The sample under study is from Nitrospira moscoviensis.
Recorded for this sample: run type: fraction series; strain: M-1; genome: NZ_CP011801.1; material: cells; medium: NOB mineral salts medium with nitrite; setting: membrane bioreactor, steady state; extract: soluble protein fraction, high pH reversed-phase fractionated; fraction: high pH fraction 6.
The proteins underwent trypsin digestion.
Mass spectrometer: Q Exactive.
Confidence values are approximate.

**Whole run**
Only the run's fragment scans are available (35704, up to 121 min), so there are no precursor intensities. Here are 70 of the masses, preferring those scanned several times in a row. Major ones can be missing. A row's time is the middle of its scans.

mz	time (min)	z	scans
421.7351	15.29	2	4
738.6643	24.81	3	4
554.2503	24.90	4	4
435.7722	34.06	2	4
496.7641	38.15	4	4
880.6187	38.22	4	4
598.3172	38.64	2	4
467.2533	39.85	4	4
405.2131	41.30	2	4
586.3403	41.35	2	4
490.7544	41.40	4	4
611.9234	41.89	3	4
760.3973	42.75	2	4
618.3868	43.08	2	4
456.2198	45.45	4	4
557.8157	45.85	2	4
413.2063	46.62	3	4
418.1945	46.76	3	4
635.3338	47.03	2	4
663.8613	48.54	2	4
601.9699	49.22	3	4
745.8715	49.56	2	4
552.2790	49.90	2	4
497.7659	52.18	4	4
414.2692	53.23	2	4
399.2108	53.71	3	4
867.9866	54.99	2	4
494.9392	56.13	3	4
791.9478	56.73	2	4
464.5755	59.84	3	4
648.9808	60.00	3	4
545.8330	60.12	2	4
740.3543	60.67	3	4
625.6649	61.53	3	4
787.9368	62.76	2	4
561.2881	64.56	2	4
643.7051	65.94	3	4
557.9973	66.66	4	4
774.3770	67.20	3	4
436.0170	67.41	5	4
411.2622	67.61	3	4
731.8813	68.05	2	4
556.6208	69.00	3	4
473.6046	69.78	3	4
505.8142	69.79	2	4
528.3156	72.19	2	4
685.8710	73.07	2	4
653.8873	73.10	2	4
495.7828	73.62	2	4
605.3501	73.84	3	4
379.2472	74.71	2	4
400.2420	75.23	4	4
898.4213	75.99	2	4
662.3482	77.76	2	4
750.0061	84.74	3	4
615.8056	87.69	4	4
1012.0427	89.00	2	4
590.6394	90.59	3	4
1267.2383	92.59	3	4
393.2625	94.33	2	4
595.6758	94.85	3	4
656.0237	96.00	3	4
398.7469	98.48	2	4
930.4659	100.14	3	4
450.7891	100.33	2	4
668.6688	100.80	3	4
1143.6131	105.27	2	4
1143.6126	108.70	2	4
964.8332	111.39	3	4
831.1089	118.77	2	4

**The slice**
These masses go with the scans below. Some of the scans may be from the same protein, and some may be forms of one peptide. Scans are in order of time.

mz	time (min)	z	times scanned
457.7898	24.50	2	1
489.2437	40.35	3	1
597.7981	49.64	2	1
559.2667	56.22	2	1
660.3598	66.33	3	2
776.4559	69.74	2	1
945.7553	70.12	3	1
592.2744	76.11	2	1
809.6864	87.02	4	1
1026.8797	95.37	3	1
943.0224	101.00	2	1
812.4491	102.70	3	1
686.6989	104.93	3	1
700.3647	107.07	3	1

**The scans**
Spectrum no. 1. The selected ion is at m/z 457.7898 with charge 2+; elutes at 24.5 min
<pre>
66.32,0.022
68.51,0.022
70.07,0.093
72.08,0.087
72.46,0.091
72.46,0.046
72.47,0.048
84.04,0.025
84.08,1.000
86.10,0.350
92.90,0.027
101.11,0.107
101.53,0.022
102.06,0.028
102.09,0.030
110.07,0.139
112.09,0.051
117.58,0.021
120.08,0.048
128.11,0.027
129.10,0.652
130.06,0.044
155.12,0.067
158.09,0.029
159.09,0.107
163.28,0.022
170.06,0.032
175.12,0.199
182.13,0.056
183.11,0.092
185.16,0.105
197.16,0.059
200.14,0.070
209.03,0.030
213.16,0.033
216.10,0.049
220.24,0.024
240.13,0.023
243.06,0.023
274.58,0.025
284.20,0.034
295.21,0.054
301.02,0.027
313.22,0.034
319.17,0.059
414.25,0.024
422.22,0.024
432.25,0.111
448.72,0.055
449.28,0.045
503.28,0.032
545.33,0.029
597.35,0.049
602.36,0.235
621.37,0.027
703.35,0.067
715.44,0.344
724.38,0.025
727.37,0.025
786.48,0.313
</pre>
Best candidate: KALGLLGSR
Conf.: 0.99
Next best: none found
Source protein: UDP-N-acetylmuramoyl-L-alanyl-D-glutamate--2,6-diaminopimelate ligase (murE, A0A0K2G7X0)
Peak annotations: 84.08: immonium K-NH3; 86.10: immonium L/I; 101.11: a1; 112.09: immonium R-NH3; 158.09: y1-NH3; 175.12: y1; 182.13: b2-H2O; 183.11: b2-NH3; 200.14: b2; 284.20: int LGL; 295.21: b3-H2O; 313.22: b3; 319.17: y3; 414.25: y4-H2O; 432.25: y4; 449.28: p-NH3++; 545.33: y5; 602.36: y6; 715.44: y7; 786.48: y8

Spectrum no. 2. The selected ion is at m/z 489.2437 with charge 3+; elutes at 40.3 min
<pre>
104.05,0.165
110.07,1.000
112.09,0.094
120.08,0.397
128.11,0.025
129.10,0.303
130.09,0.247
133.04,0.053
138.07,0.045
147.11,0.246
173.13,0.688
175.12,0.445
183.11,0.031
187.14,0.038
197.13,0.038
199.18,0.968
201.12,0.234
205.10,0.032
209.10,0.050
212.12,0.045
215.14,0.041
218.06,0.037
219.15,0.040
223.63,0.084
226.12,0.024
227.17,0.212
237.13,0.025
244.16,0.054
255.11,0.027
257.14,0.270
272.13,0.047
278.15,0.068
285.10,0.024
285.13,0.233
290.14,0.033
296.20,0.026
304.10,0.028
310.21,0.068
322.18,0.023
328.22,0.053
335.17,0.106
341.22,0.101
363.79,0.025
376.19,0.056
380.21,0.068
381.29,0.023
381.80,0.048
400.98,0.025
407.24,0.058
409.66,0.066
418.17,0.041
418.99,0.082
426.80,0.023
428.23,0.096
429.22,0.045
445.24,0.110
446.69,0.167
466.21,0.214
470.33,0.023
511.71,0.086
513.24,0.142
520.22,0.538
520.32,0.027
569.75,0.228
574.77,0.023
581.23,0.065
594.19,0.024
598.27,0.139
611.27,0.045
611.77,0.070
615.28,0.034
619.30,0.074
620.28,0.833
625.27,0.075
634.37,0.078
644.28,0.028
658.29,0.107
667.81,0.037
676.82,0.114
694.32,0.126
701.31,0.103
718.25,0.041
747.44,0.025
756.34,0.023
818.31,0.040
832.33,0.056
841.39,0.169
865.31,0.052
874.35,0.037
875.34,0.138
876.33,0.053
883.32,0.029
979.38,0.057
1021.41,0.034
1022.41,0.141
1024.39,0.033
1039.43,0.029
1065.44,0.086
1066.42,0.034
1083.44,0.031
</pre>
Best candidate: IITVFGC[+57.0215]GGDRDR
Conf.: 0.99
Next best: none found
Source protein: UDP-N-acetylmuramoyl-L-alanyl-D-glutamate--2,6-diaminopimelate ligase (murE, A0A0K2G7X0)
Peak annotations: 112.09: immonium R-NH3; 120.08: immonium F; 133.04: immonium C(cam); 173.13: int TV-CO; 175.12: y1; 183.11: int TV-H2O; 187.14: int IT-CO; 197.13: int IT-H2O; 199.18: a2; 201.12: int TV; 205.10: int FG; 215.14: int IT; 218.06: int GC[+57.0215]; 223.63: y3++; 227.17: b2; 272.13: y2-H2O; 290.14: y2; 310.21: b3-H2O; 328.22: b3; 409.66: y7-NH3++; 418.17: y7++; 428.23: y3-H2O; 429.22: y3-NH3; 446.69: y8++; 511.71: y9-NH3++; 520.22: y9++; 569.75: y10++; 611.27: y11-H2O++; 620.28: y11++; 658.29: y6-NH3; 667.81: y12-H2O++; 676.82: y12++; 874.35: y8-H2O; 875.34: y8-NH3; 1022.41: y9-NH3; 1039.43: y9
Looks chimeric with: HFLDMGMK, 2+, precursor 489.73. Ions: 147.11: y1; 278.15: y2; 285.13: b2; 335.17: y3; 466.21: y4; 513.24: b4; 644.28: b5; 694.32: y6; 701.31: b6; 841.39: y7

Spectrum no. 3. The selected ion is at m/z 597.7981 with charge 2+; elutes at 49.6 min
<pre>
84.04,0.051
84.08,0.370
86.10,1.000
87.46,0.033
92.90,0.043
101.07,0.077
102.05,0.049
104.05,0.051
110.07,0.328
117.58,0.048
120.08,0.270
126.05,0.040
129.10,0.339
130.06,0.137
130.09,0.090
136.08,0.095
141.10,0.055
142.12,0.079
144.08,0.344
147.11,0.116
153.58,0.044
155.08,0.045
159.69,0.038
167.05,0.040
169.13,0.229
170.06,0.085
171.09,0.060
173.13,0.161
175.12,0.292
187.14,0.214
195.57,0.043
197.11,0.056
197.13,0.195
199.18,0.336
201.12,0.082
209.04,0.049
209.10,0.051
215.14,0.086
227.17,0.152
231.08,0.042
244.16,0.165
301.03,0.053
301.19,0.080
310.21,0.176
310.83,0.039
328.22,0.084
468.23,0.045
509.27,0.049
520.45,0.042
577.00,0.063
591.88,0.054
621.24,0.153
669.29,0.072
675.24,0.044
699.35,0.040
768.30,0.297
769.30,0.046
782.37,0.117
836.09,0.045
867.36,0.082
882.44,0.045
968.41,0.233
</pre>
Compared with scan 2, this peptide measures about 271.13 Da lighter. Shared peaks include scan 2's b2, b3 and y1. Moved by the same mass: scan 2's y9 to 768.30 (y7 here).
Best candidate: IITVFGC[+57.0215]GGDR
Conf.: 0.99
Next best: none found
Source protein: UDP-N-acetylmuramoyl-L-alanyl-D-glutamate--2,6-diaminopimelate ligase (murE, A0A0K2G7X0)
Peak annotations: 86.10: immonium L/I; 120.08: immonium F; 175.12: y1; 199.18: a2; 227.17: b2; 310.21: b3-H2O; 328.22: b3; 621.24: y6; 768.30: y7; 867.36: y8; 968.41: y9

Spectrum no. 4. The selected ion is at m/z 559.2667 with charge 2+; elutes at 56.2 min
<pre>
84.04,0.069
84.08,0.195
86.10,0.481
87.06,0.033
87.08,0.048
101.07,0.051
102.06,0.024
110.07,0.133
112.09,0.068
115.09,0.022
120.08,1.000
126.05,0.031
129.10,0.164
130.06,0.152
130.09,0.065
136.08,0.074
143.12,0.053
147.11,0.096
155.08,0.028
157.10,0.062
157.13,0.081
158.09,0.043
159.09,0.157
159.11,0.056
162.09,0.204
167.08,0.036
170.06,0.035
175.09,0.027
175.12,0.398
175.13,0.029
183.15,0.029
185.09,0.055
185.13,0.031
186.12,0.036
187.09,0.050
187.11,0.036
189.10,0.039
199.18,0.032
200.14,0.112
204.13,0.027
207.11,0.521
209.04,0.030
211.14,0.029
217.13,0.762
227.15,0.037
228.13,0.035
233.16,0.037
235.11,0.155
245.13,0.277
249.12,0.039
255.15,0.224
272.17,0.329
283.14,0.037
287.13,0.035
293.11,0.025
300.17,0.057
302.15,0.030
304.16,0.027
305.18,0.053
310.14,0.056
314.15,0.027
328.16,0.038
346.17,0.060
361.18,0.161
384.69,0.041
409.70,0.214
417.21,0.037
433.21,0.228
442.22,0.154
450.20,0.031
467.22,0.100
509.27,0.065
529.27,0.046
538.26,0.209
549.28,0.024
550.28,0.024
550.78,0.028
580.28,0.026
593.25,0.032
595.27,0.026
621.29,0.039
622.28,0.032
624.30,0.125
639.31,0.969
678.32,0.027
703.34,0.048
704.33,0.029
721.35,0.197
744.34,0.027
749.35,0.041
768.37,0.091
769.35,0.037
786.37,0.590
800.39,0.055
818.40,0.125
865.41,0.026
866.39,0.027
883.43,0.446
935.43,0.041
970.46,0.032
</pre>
Best candidate: FSPFTAYER
Conf.: 0.99
Next best: none found
Source protein: Penicillin-binding protein 1A (mrcA, A0A0K2GID9)
Peak annotations: 84.04: immonium E-H2O; 102.06: immonium E; 112.09: immonium R-NH3; 120.08: immonium F; 136.08: immonium Y; 157.10: int SP-CO; 158.09: y1-NH3; 167.08: int SP-H2O; 175.12: y1; 185.09: int SP; 207.11: a2; 217.13: int PF-CO; 235.11: b2; 245.13: int PF; 249.12: int FT; 287.13: y2-NH3; 293.11: int YE; 304.16: y2; 314.15: b3-H2O; 328.16: int PFT-H2O; 346.17: int PFT; 384.69: y6-H2O++; 433.21: y7-H2O++; 442.22: y7++; 450.20: y3-NH3; 467.22: y3; 538.26: y4; 580.28: b5; 621.29: y5-H2O; 622.28: y5-NH3; 639.31: y5; 768.37: y6-H2O; 769.35: y6-NH3; 786.37: y6; 865.41: y7-H2O; 866.39: y7-NH3; 883.43: y7; 970.46: y8

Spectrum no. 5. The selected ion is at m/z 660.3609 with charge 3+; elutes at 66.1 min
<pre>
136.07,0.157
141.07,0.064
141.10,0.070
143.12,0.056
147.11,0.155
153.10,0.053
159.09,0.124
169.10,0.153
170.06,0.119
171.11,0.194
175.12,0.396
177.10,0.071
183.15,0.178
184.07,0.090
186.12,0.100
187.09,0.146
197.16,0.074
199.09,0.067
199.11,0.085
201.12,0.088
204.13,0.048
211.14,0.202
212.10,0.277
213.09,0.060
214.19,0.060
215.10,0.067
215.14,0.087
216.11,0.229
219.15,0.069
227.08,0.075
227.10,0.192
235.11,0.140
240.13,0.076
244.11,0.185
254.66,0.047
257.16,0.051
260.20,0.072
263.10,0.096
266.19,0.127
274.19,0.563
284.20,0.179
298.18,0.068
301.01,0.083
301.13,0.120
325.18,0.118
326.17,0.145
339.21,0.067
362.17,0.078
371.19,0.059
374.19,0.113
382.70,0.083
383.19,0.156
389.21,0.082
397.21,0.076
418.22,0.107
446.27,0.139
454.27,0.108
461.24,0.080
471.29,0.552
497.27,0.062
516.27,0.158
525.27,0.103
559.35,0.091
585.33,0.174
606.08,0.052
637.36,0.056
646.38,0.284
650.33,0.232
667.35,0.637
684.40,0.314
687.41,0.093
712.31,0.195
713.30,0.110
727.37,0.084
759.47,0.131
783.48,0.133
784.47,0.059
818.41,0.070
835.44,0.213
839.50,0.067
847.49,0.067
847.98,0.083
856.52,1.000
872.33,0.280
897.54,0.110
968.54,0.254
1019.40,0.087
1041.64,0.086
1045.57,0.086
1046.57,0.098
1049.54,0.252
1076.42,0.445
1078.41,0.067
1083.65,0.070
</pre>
Best candidate: QLRGPDPAVDFVVNPNLK
Conf.: 0.99
Next best: none found
Source protein: Penicillin-binding protein 1A (mrcA, A0A0K2GID9)
Peak annotations: 147.11: y1; 260.20: y2; 362.17: int VDF; 374.19: b7-NH3++; 382.70: b7++; 383.19: int DPAV; 418.22: b8++; 454.27: y4-NH3; 461.24: int VDFV; 471.29: y4; 516.27: b10-H2O++; 525.27: b10++; 585.33: y5; 650.33: b6-NH3; 667.35: b6; 684.40: y6; 783.48: y7; 818.41: b8-NH3; 835.44: b8; 1045.57: y9; 1046.57: y9 isotope; 1049.54: b10

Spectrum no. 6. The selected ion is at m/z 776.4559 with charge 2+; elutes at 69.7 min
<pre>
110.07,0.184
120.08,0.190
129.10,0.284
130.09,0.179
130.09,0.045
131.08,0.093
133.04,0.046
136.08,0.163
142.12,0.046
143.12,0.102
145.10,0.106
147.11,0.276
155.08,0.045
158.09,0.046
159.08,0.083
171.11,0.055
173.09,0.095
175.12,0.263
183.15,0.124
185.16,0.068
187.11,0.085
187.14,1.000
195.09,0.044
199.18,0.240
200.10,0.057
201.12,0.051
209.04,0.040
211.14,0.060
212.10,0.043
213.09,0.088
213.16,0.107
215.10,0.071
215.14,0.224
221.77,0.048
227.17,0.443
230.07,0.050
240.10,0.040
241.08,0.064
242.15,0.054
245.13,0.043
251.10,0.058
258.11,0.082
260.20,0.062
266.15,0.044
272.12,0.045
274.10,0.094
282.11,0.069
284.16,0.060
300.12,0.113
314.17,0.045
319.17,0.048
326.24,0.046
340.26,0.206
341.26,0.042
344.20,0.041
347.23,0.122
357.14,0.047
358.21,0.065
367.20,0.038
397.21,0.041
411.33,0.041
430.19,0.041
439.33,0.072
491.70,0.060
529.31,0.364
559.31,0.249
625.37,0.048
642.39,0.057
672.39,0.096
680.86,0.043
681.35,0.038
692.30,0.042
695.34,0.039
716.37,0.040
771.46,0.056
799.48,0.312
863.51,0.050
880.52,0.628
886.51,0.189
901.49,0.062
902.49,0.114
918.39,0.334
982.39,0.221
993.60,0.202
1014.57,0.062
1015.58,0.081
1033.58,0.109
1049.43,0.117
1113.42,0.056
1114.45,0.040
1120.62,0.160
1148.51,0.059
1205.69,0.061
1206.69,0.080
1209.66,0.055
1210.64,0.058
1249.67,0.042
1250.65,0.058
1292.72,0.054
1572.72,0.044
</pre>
Best candidate: RILTPLADIPDSLK
Conf.: 0.90
Next best: none found
Source protein: Penicillin-binding protein 1A (mrcA, A0A0K2GID9)
Peak annotations: 129.10: y1-H2O; 130.09: y1-NH3; 147.11: y1; 260.20: y2; 347.23: y3; 559.31: y5; 672.39: y6; 880.52: b8; 993.60: b9; 1205.69: b11; 1206.69: b11 isotope; 1292.72: b12
Looks chimeric with: TAQESFSPPAFIVR, 2+, precursor 775.40. Ions: 173.09: b2; 175.12: y1; 430.19: b4; 799.48: y7; 886.51: y8; 1033.58: y9

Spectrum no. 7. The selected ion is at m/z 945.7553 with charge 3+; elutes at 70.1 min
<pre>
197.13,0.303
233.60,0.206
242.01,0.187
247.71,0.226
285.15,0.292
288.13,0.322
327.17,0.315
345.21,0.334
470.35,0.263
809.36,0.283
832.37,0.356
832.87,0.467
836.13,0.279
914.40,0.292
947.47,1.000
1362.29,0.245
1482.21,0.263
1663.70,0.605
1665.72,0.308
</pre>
Best candidate: unassigned

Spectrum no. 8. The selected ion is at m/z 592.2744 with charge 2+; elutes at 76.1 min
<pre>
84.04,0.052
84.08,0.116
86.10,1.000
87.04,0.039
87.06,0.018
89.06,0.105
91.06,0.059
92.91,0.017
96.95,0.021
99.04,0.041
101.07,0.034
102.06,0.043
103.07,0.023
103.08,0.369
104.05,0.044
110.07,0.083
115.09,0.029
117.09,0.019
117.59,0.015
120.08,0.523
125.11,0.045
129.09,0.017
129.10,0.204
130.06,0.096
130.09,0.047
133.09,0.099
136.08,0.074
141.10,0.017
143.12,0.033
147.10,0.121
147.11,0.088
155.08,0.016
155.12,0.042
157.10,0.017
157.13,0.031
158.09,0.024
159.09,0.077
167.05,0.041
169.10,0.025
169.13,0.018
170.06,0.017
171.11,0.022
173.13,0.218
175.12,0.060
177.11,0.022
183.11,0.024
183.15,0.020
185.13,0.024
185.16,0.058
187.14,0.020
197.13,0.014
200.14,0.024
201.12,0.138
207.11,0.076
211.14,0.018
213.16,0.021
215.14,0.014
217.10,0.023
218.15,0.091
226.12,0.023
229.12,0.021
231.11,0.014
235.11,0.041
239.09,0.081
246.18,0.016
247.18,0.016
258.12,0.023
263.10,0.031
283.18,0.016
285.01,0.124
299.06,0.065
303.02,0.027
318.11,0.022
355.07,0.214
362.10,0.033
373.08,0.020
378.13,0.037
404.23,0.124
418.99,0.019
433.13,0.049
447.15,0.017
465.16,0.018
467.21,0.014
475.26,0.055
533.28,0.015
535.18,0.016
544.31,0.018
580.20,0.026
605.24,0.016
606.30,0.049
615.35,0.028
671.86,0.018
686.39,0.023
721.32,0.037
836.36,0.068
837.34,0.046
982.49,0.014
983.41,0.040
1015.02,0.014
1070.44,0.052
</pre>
Best candidate: LSFDDMAWAK
Conf.: 0.99
Next best: none found
Source protein: Penicillin-binding protein 1A (mrcA, A0A0K2GID9)
Peak annotations: 84.08: immonium K-NH3; 86.10: immonium L/I; 104.05: immonium M; 120.08: immonium F; 129.10: y1-H2O; 130.09: y1-NH3; 147.11: y1; 159.09: immonium W; 173.13: a2; 183.11: b2-H2O; 200.14: y2-H2O; 201.12: b2; 207.11: int SF-CO; 217.10: int SF-H2O; 218.15: y2; 235.11: int SF; 258.12: int AW; 263.10: int FD; 318.11: int DMA; 362.10: int DDM; 378.13: int FDD; 404.23: y3; 433.13: int DDMA; 465.16: int SFDD; 475.26: y4; 606.30: y5; 721.32: y6; 836.36: y7; 983.41: y8; 1070.44: y9

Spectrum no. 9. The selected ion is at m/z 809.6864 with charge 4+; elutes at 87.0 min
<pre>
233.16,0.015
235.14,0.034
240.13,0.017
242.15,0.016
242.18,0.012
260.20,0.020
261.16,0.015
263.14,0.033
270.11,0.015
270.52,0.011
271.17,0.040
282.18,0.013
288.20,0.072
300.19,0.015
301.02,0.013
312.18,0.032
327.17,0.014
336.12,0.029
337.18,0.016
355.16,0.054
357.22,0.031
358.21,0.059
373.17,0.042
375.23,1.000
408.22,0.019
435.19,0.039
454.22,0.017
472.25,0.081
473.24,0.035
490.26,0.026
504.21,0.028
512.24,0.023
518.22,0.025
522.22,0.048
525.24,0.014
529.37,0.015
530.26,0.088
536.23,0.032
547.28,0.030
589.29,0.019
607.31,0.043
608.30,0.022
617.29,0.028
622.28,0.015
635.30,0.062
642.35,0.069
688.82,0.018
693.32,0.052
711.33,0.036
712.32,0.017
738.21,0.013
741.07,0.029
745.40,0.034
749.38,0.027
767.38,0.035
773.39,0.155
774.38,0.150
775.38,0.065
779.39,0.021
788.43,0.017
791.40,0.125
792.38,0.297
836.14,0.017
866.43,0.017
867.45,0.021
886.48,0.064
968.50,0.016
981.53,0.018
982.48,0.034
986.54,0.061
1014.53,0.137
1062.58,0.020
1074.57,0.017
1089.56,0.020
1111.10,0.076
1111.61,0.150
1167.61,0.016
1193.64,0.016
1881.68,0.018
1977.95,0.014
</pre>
Best candidate: RTVDIGMLQPPAAASTDGTLKPGDLAEGIVLK at M+1
Conf.: 0.90
Next best: none found
Source protein: Penicillin-binding protein 1A (mrcA, A0A0K2GID9)
Peak annotations: 240.13: int PAA; 242.18: y2-H2O; 260.20: y2; 270.11: int PGD; 337.18: int PPAA; 357.22: b3; 408.22: int PPAAA; 472.25: b4; 529.37: y5; 642.35: b6; 745.40: a7; 773.39: b7; 886.48: b8; 986.54: a9; 1014.53: b9

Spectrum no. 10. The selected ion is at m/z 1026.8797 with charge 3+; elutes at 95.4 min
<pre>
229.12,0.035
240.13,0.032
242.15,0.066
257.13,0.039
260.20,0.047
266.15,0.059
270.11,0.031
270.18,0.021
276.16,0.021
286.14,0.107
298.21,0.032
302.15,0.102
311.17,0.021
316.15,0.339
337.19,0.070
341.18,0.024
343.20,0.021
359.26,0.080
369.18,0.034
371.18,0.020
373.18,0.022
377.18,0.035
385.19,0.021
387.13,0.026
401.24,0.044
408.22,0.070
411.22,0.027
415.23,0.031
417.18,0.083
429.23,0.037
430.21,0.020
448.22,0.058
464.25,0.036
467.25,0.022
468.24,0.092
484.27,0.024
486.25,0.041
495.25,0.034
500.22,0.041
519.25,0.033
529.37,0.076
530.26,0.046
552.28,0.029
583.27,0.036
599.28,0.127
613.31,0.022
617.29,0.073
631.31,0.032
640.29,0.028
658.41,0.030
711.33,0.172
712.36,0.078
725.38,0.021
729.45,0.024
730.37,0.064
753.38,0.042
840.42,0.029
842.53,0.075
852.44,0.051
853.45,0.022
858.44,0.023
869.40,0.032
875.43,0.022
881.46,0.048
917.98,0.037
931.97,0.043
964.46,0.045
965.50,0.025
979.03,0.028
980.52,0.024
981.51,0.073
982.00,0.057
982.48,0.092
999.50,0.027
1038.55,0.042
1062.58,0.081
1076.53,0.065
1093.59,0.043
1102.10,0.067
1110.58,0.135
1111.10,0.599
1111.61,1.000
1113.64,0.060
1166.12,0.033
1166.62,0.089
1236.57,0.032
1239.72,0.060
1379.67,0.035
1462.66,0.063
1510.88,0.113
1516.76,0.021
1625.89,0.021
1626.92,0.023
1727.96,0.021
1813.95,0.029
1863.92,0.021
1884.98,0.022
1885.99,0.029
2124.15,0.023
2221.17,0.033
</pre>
Best candidate: TVDIGMLQPPAAASTDGTLKPGDLAEGIVLK
Conf.: 0.99
Next best: none found
Source protein: Penicillin-binding protein 1A (mrcA, A0A0K2GID9)
Peak annotations: 240.13: int PAA; 260.20: y2; 266.15: int PPA; 270.11: int PGD; 270.18: int GIV; 286.14: int DIG; 302.15: int IGM; 311.17: int PAAA; 316.15: b3; 337.19: int PPAA; 359.26: y3; 401.24: a4; 408.22: int PPAAA; 411.22: b4-H2O; 415.23: int IGML; 417.18: int DIGM; 429.23: b4; 430.21: int GMLQ; 468.24: b5-H2O; 486.25: b5; 495.25: int PPAAAS; 529.37: y5; 583.27: int PGDLAE; 599.28: b6-H2O; 617.29: b6; 658.41: y6; 729.45: y7; 840.42: b8-H2O; 842.53: y8; 858.44: b8; 1062.58: y22++; 1102.10: y23-H2O++; 1111.10: y23++; 1111.61: y23++ isotope; 1166.12: y24-H2O++; 1166.62: y24-NH3++; 1239.72: y12; 1510.88: y15; 2124.15: y22

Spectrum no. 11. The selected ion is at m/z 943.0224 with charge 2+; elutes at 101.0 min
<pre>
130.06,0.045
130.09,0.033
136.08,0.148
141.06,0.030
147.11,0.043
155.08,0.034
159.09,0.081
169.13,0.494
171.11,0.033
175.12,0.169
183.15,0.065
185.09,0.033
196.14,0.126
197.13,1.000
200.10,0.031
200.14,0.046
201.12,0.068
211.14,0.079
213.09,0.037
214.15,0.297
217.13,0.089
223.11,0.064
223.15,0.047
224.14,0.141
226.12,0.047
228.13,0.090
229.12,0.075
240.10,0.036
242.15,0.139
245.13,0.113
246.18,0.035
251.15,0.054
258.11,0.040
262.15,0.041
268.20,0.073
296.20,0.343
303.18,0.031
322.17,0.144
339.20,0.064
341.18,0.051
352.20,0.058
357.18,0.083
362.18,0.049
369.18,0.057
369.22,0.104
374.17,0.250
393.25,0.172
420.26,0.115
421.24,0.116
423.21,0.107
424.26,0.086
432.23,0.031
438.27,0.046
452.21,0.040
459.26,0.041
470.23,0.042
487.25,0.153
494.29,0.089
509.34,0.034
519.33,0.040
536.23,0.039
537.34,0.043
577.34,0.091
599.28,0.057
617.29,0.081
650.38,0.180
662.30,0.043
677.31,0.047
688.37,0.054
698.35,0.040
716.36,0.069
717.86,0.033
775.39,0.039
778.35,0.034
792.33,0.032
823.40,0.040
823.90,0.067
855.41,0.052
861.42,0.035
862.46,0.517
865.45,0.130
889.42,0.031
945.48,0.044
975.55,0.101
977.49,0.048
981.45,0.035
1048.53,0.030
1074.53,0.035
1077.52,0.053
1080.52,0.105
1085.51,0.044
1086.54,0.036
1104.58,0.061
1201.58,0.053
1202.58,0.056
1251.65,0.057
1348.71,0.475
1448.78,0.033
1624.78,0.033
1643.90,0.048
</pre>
Best candidate: QLPVVPFEIPDGVTFVK
Conf.: 0.99
Next best: none found
Source protein: Penicillin-binding protein 1A (mrcA, A0A0K2GID9)
Peak annotations: 130.09: y1-NH3; 147.11: y1; 214.15: a2; 224.14: b2-H2O; 242.15: b2; 246.18: y2; 296.20: int PVV; 322.17: b3-NH3; 339.20: b3; 369.18: int PDGV; 374.17: int PFE; 393.25: y3; 420.26: b4-H2O; 421.24: b4-NH3; 438.27: b4; 470.23: int PDGVT; 487.25: int PFEI; 494.29: y4; 509.34: a5; 519.33: b5-H2O; 537.34: b5; 617.29: int PDGVTF; 650.38: y6; 862.46: y8; 975.55: y9; 1104.58: y10; 1251.65: y11; 1348.71: y12; 1643.90: y15

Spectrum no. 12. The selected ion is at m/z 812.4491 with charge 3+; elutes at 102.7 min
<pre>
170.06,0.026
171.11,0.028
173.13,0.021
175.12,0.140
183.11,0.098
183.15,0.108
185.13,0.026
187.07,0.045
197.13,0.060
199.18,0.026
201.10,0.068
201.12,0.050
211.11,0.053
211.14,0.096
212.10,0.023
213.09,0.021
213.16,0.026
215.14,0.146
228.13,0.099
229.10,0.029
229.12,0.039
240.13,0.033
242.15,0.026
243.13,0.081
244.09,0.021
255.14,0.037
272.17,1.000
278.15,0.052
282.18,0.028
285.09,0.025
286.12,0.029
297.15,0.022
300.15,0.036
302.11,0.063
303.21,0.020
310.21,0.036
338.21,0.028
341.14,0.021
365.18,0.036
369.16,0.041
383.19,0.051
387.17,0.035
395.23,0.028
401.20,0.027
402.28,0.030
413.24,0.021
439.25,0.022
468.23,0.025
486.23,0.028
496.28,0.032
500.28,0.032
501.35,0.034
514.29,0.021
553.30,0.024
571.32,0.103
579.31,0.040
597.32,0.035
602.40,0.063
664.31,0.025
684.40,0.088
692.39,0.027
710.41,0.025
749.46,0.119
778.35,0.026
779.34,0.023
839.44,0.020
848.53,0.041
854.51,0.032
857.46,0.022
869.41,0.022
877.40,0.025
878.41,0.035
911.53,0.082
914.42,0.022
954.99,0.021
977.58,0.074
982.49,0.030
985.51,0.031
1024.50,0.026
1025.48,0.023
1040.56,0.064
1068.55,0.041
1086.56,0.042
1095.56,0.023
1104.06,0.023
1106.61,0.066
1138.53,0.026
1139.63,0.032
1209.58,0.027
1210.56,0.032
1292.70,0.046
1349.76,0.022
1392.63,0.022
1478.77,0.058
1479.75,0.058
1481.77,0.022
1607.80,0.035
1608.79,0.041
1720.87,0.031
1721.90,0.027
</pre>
Best candidate: EGLTLTLEQTPIVEGGLIALDPR
Conf.: 0.99
Next best: none found
Source protein: Penicillin-binding protein 1A (mrcA, A0A0K2GID9)
Peak annotations: 171.11: int GL; 175.12: y1; 183.15: int PI-CO; 185.13: int IA; 187.07: b2; 197.13: int LT-H2O; 201.12: int VE-CO; 211.11: int VE-H2O; 211.14: int PI; 213.09: int DP; 213.16: int IV; 215.14: int LT; 228.13: int GGL; 229.12: int VE; 243.13: int LE; 244.09: int EGG; 255.14: y2-NH3; 272.17: y2; 300.15: b3; 310.21: int PIV; 383.19: b4-H2O; 401.20: b4; 413.24: int IALD; 439.25: int PIVE; 496.28: b5-H2O; 500.28: y4; 514.29: b5; 553.30: int PIVEGG; 571.32: y5; 597.32: b6-H2O; 684.40: y6; 710.41: b7-H2O; 854.51: y8; 857.46: b8; 911.53: y9; 985.51: b9; 1040.56: y10; 1068.55: b10-H2O; 1086.56: b10; 1139.63: y11; 1349.76: y13

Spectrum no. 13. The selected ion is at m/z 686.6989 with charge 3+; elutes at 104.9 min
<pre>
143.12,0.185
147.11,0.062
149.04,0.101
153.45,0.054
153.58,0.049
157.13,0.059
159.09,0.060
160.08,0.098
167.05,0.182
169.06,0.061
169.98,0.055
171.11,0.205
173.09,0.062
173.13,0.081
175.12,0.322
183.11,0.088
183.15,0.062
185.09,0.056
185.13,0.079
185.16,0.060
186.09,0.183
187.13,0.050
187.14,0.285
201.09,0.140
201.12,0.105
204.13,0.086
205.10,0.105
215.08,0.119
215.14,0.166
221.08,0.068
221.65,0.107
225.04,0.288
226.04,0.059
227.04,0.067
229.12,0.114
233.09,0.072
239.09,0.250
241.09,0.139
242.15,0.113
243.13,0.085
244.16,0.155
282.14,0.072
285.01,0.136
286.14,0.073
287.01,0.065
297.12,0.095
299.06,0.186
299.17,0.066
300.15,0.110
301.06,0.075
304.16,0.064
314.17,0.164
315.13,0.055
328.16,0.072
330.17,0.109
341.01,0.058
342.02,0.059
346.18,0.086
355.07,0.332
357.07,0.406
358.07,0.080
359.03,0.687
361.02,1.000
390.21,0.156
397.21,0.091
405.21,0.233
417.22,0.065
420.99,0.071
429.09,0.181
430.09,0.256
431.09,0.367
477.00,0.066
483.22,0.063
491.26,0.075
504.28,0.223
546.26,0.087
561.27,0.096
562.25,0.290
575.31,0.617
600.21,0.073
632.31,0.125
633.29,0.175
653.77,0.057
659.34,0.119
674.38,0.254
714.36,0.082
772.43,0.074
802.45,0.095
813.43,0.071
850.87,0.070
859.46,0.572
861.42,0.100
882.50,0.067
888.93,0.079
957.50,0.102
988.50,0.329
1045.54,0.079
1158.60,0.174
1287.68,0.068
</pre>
Best candidate: MTLAELLQGLEGQVAVTER
Conf.: 0.99
Next best: none found
Source protein: UDP-N-acetylmuramoyl-L-alanyl-D-glutamate--2,6-diaminopimelate ligase (murE, A0A0K2G7X0)
Peak annotations: 175.12: y1; 205.10: a2; 215.08: b2-H2O; 233.09: b2; 282.14: int GLE-H2O; 297.12: int EGQ-H2O; 299.17: int LQG; 300.15: int GLE; 304.16: y2; 314.17: int LAE; 315.13: int EGQ; 328.16: b3-H2O; 330.17: int VTE; 346.18: b3; 405.21: y3; 417.22: b4; 504.28: y4; 546.26: b5; 575.31: y5; 659.34: b6; 674.38: y6; 772.43: b7; 802.45: y7; 859.46: y8; 957.50: b9; 988.50: y9; 1158.60: y11

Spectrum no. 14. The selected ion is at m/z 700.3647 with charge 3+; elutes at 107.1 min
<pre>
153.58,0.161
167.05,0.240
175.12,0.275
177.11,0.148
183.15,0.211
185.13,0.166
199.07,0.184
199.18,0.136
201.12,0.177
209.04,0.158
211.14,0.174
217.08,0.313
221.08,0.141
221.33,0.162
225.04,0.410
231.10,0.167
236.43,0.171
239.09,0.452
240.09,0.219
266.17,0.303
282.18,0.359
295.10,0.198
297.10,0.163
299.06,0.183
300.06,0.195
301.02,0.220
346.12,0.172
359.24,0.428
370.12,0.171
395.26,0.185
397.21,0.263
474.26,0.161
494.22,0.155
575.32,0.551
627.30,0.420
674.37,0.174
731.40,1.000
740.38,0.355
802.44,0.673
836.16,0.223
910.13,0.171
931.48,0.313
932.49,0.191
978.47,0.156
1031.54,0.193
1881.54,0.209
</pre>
Best candidate: TEDPLAILSEVEAGVTDALR
Conf.: 0.99
Next best: none found
Source protein: UDP-N-acetylmuramoyl-L-alanyl-D-glutamate--2,6-diaminopimelate ligase (murE, A0A0K2G7X0)
Peak annotations: 175.12: y1; 231.10: b2; 282.18: int PLA; 346.12: b3; 359.24: y3; 395.26: int PLAI; 397.21: int DPLA; 474.26: y4; 575.32: y5; 627.30: b6; 674.37: y6; 731.40: y7; 740.38: b7; 802.44: y8; 931.48: y9

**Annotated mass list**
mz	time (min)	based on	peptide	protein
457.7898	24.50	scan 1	KALGLLGSR	murE
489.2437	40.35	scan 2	IITVFGC[+57.0215]GGDRDR	murE
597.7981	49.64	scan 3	IITVFGC[+57.0215]GGDR	murE
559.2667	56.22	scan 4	FSPFTAYER	mrcA
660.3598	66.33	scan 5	QLRGPDPAVDFVVNPNLK	mrcA
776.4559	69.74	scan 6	RILTPLADIPDSLK	mrcA
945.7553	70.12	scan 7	unlabelled	-
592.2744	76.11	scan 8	LSFDDMAWAK	mrcA
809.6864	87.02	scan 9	RTVDIGMLQPPAAASTDGTLKPGDLAEGIVLK at M+1	mrcA
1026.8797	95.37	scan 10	TVDIGMLQPPAAASTDGTLKPGDLAEGIVLK	mrcA
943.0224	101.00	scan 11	QLPVVPFEIPDGVTFVK	mrcA
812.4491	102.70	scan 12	EGLTLTLEQTPIVEGGLIALDPR	mrcA
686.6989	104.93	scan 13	MTLAELLQGLEGQVAVTER	murE
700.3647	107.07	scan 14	TEDPLAILSEVEAGVTDALR	murE

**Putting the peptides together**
- Scans 1, 2, 3, 13 and 14: 5 peptides of UDP-N-acetylmuramoyl-L-alanyl-D-glutamate--2,6-diaminopimelate ligase (murE, A0A0K2G7X0). These scans cover residues 1-19, 89-97, 376-388 and 414-433 of its 500 residues.
- Scans 4, 5, 6, 8, 9, 10, 11 and 12: 8 peptides of Penicillin-binding protein 1A (mrcA, A0A0K2GID9). These scans cover residues 83-96, 227-235, 338-369, 386-395, 397-414, 433-455 and 724-740 of its 800 residues.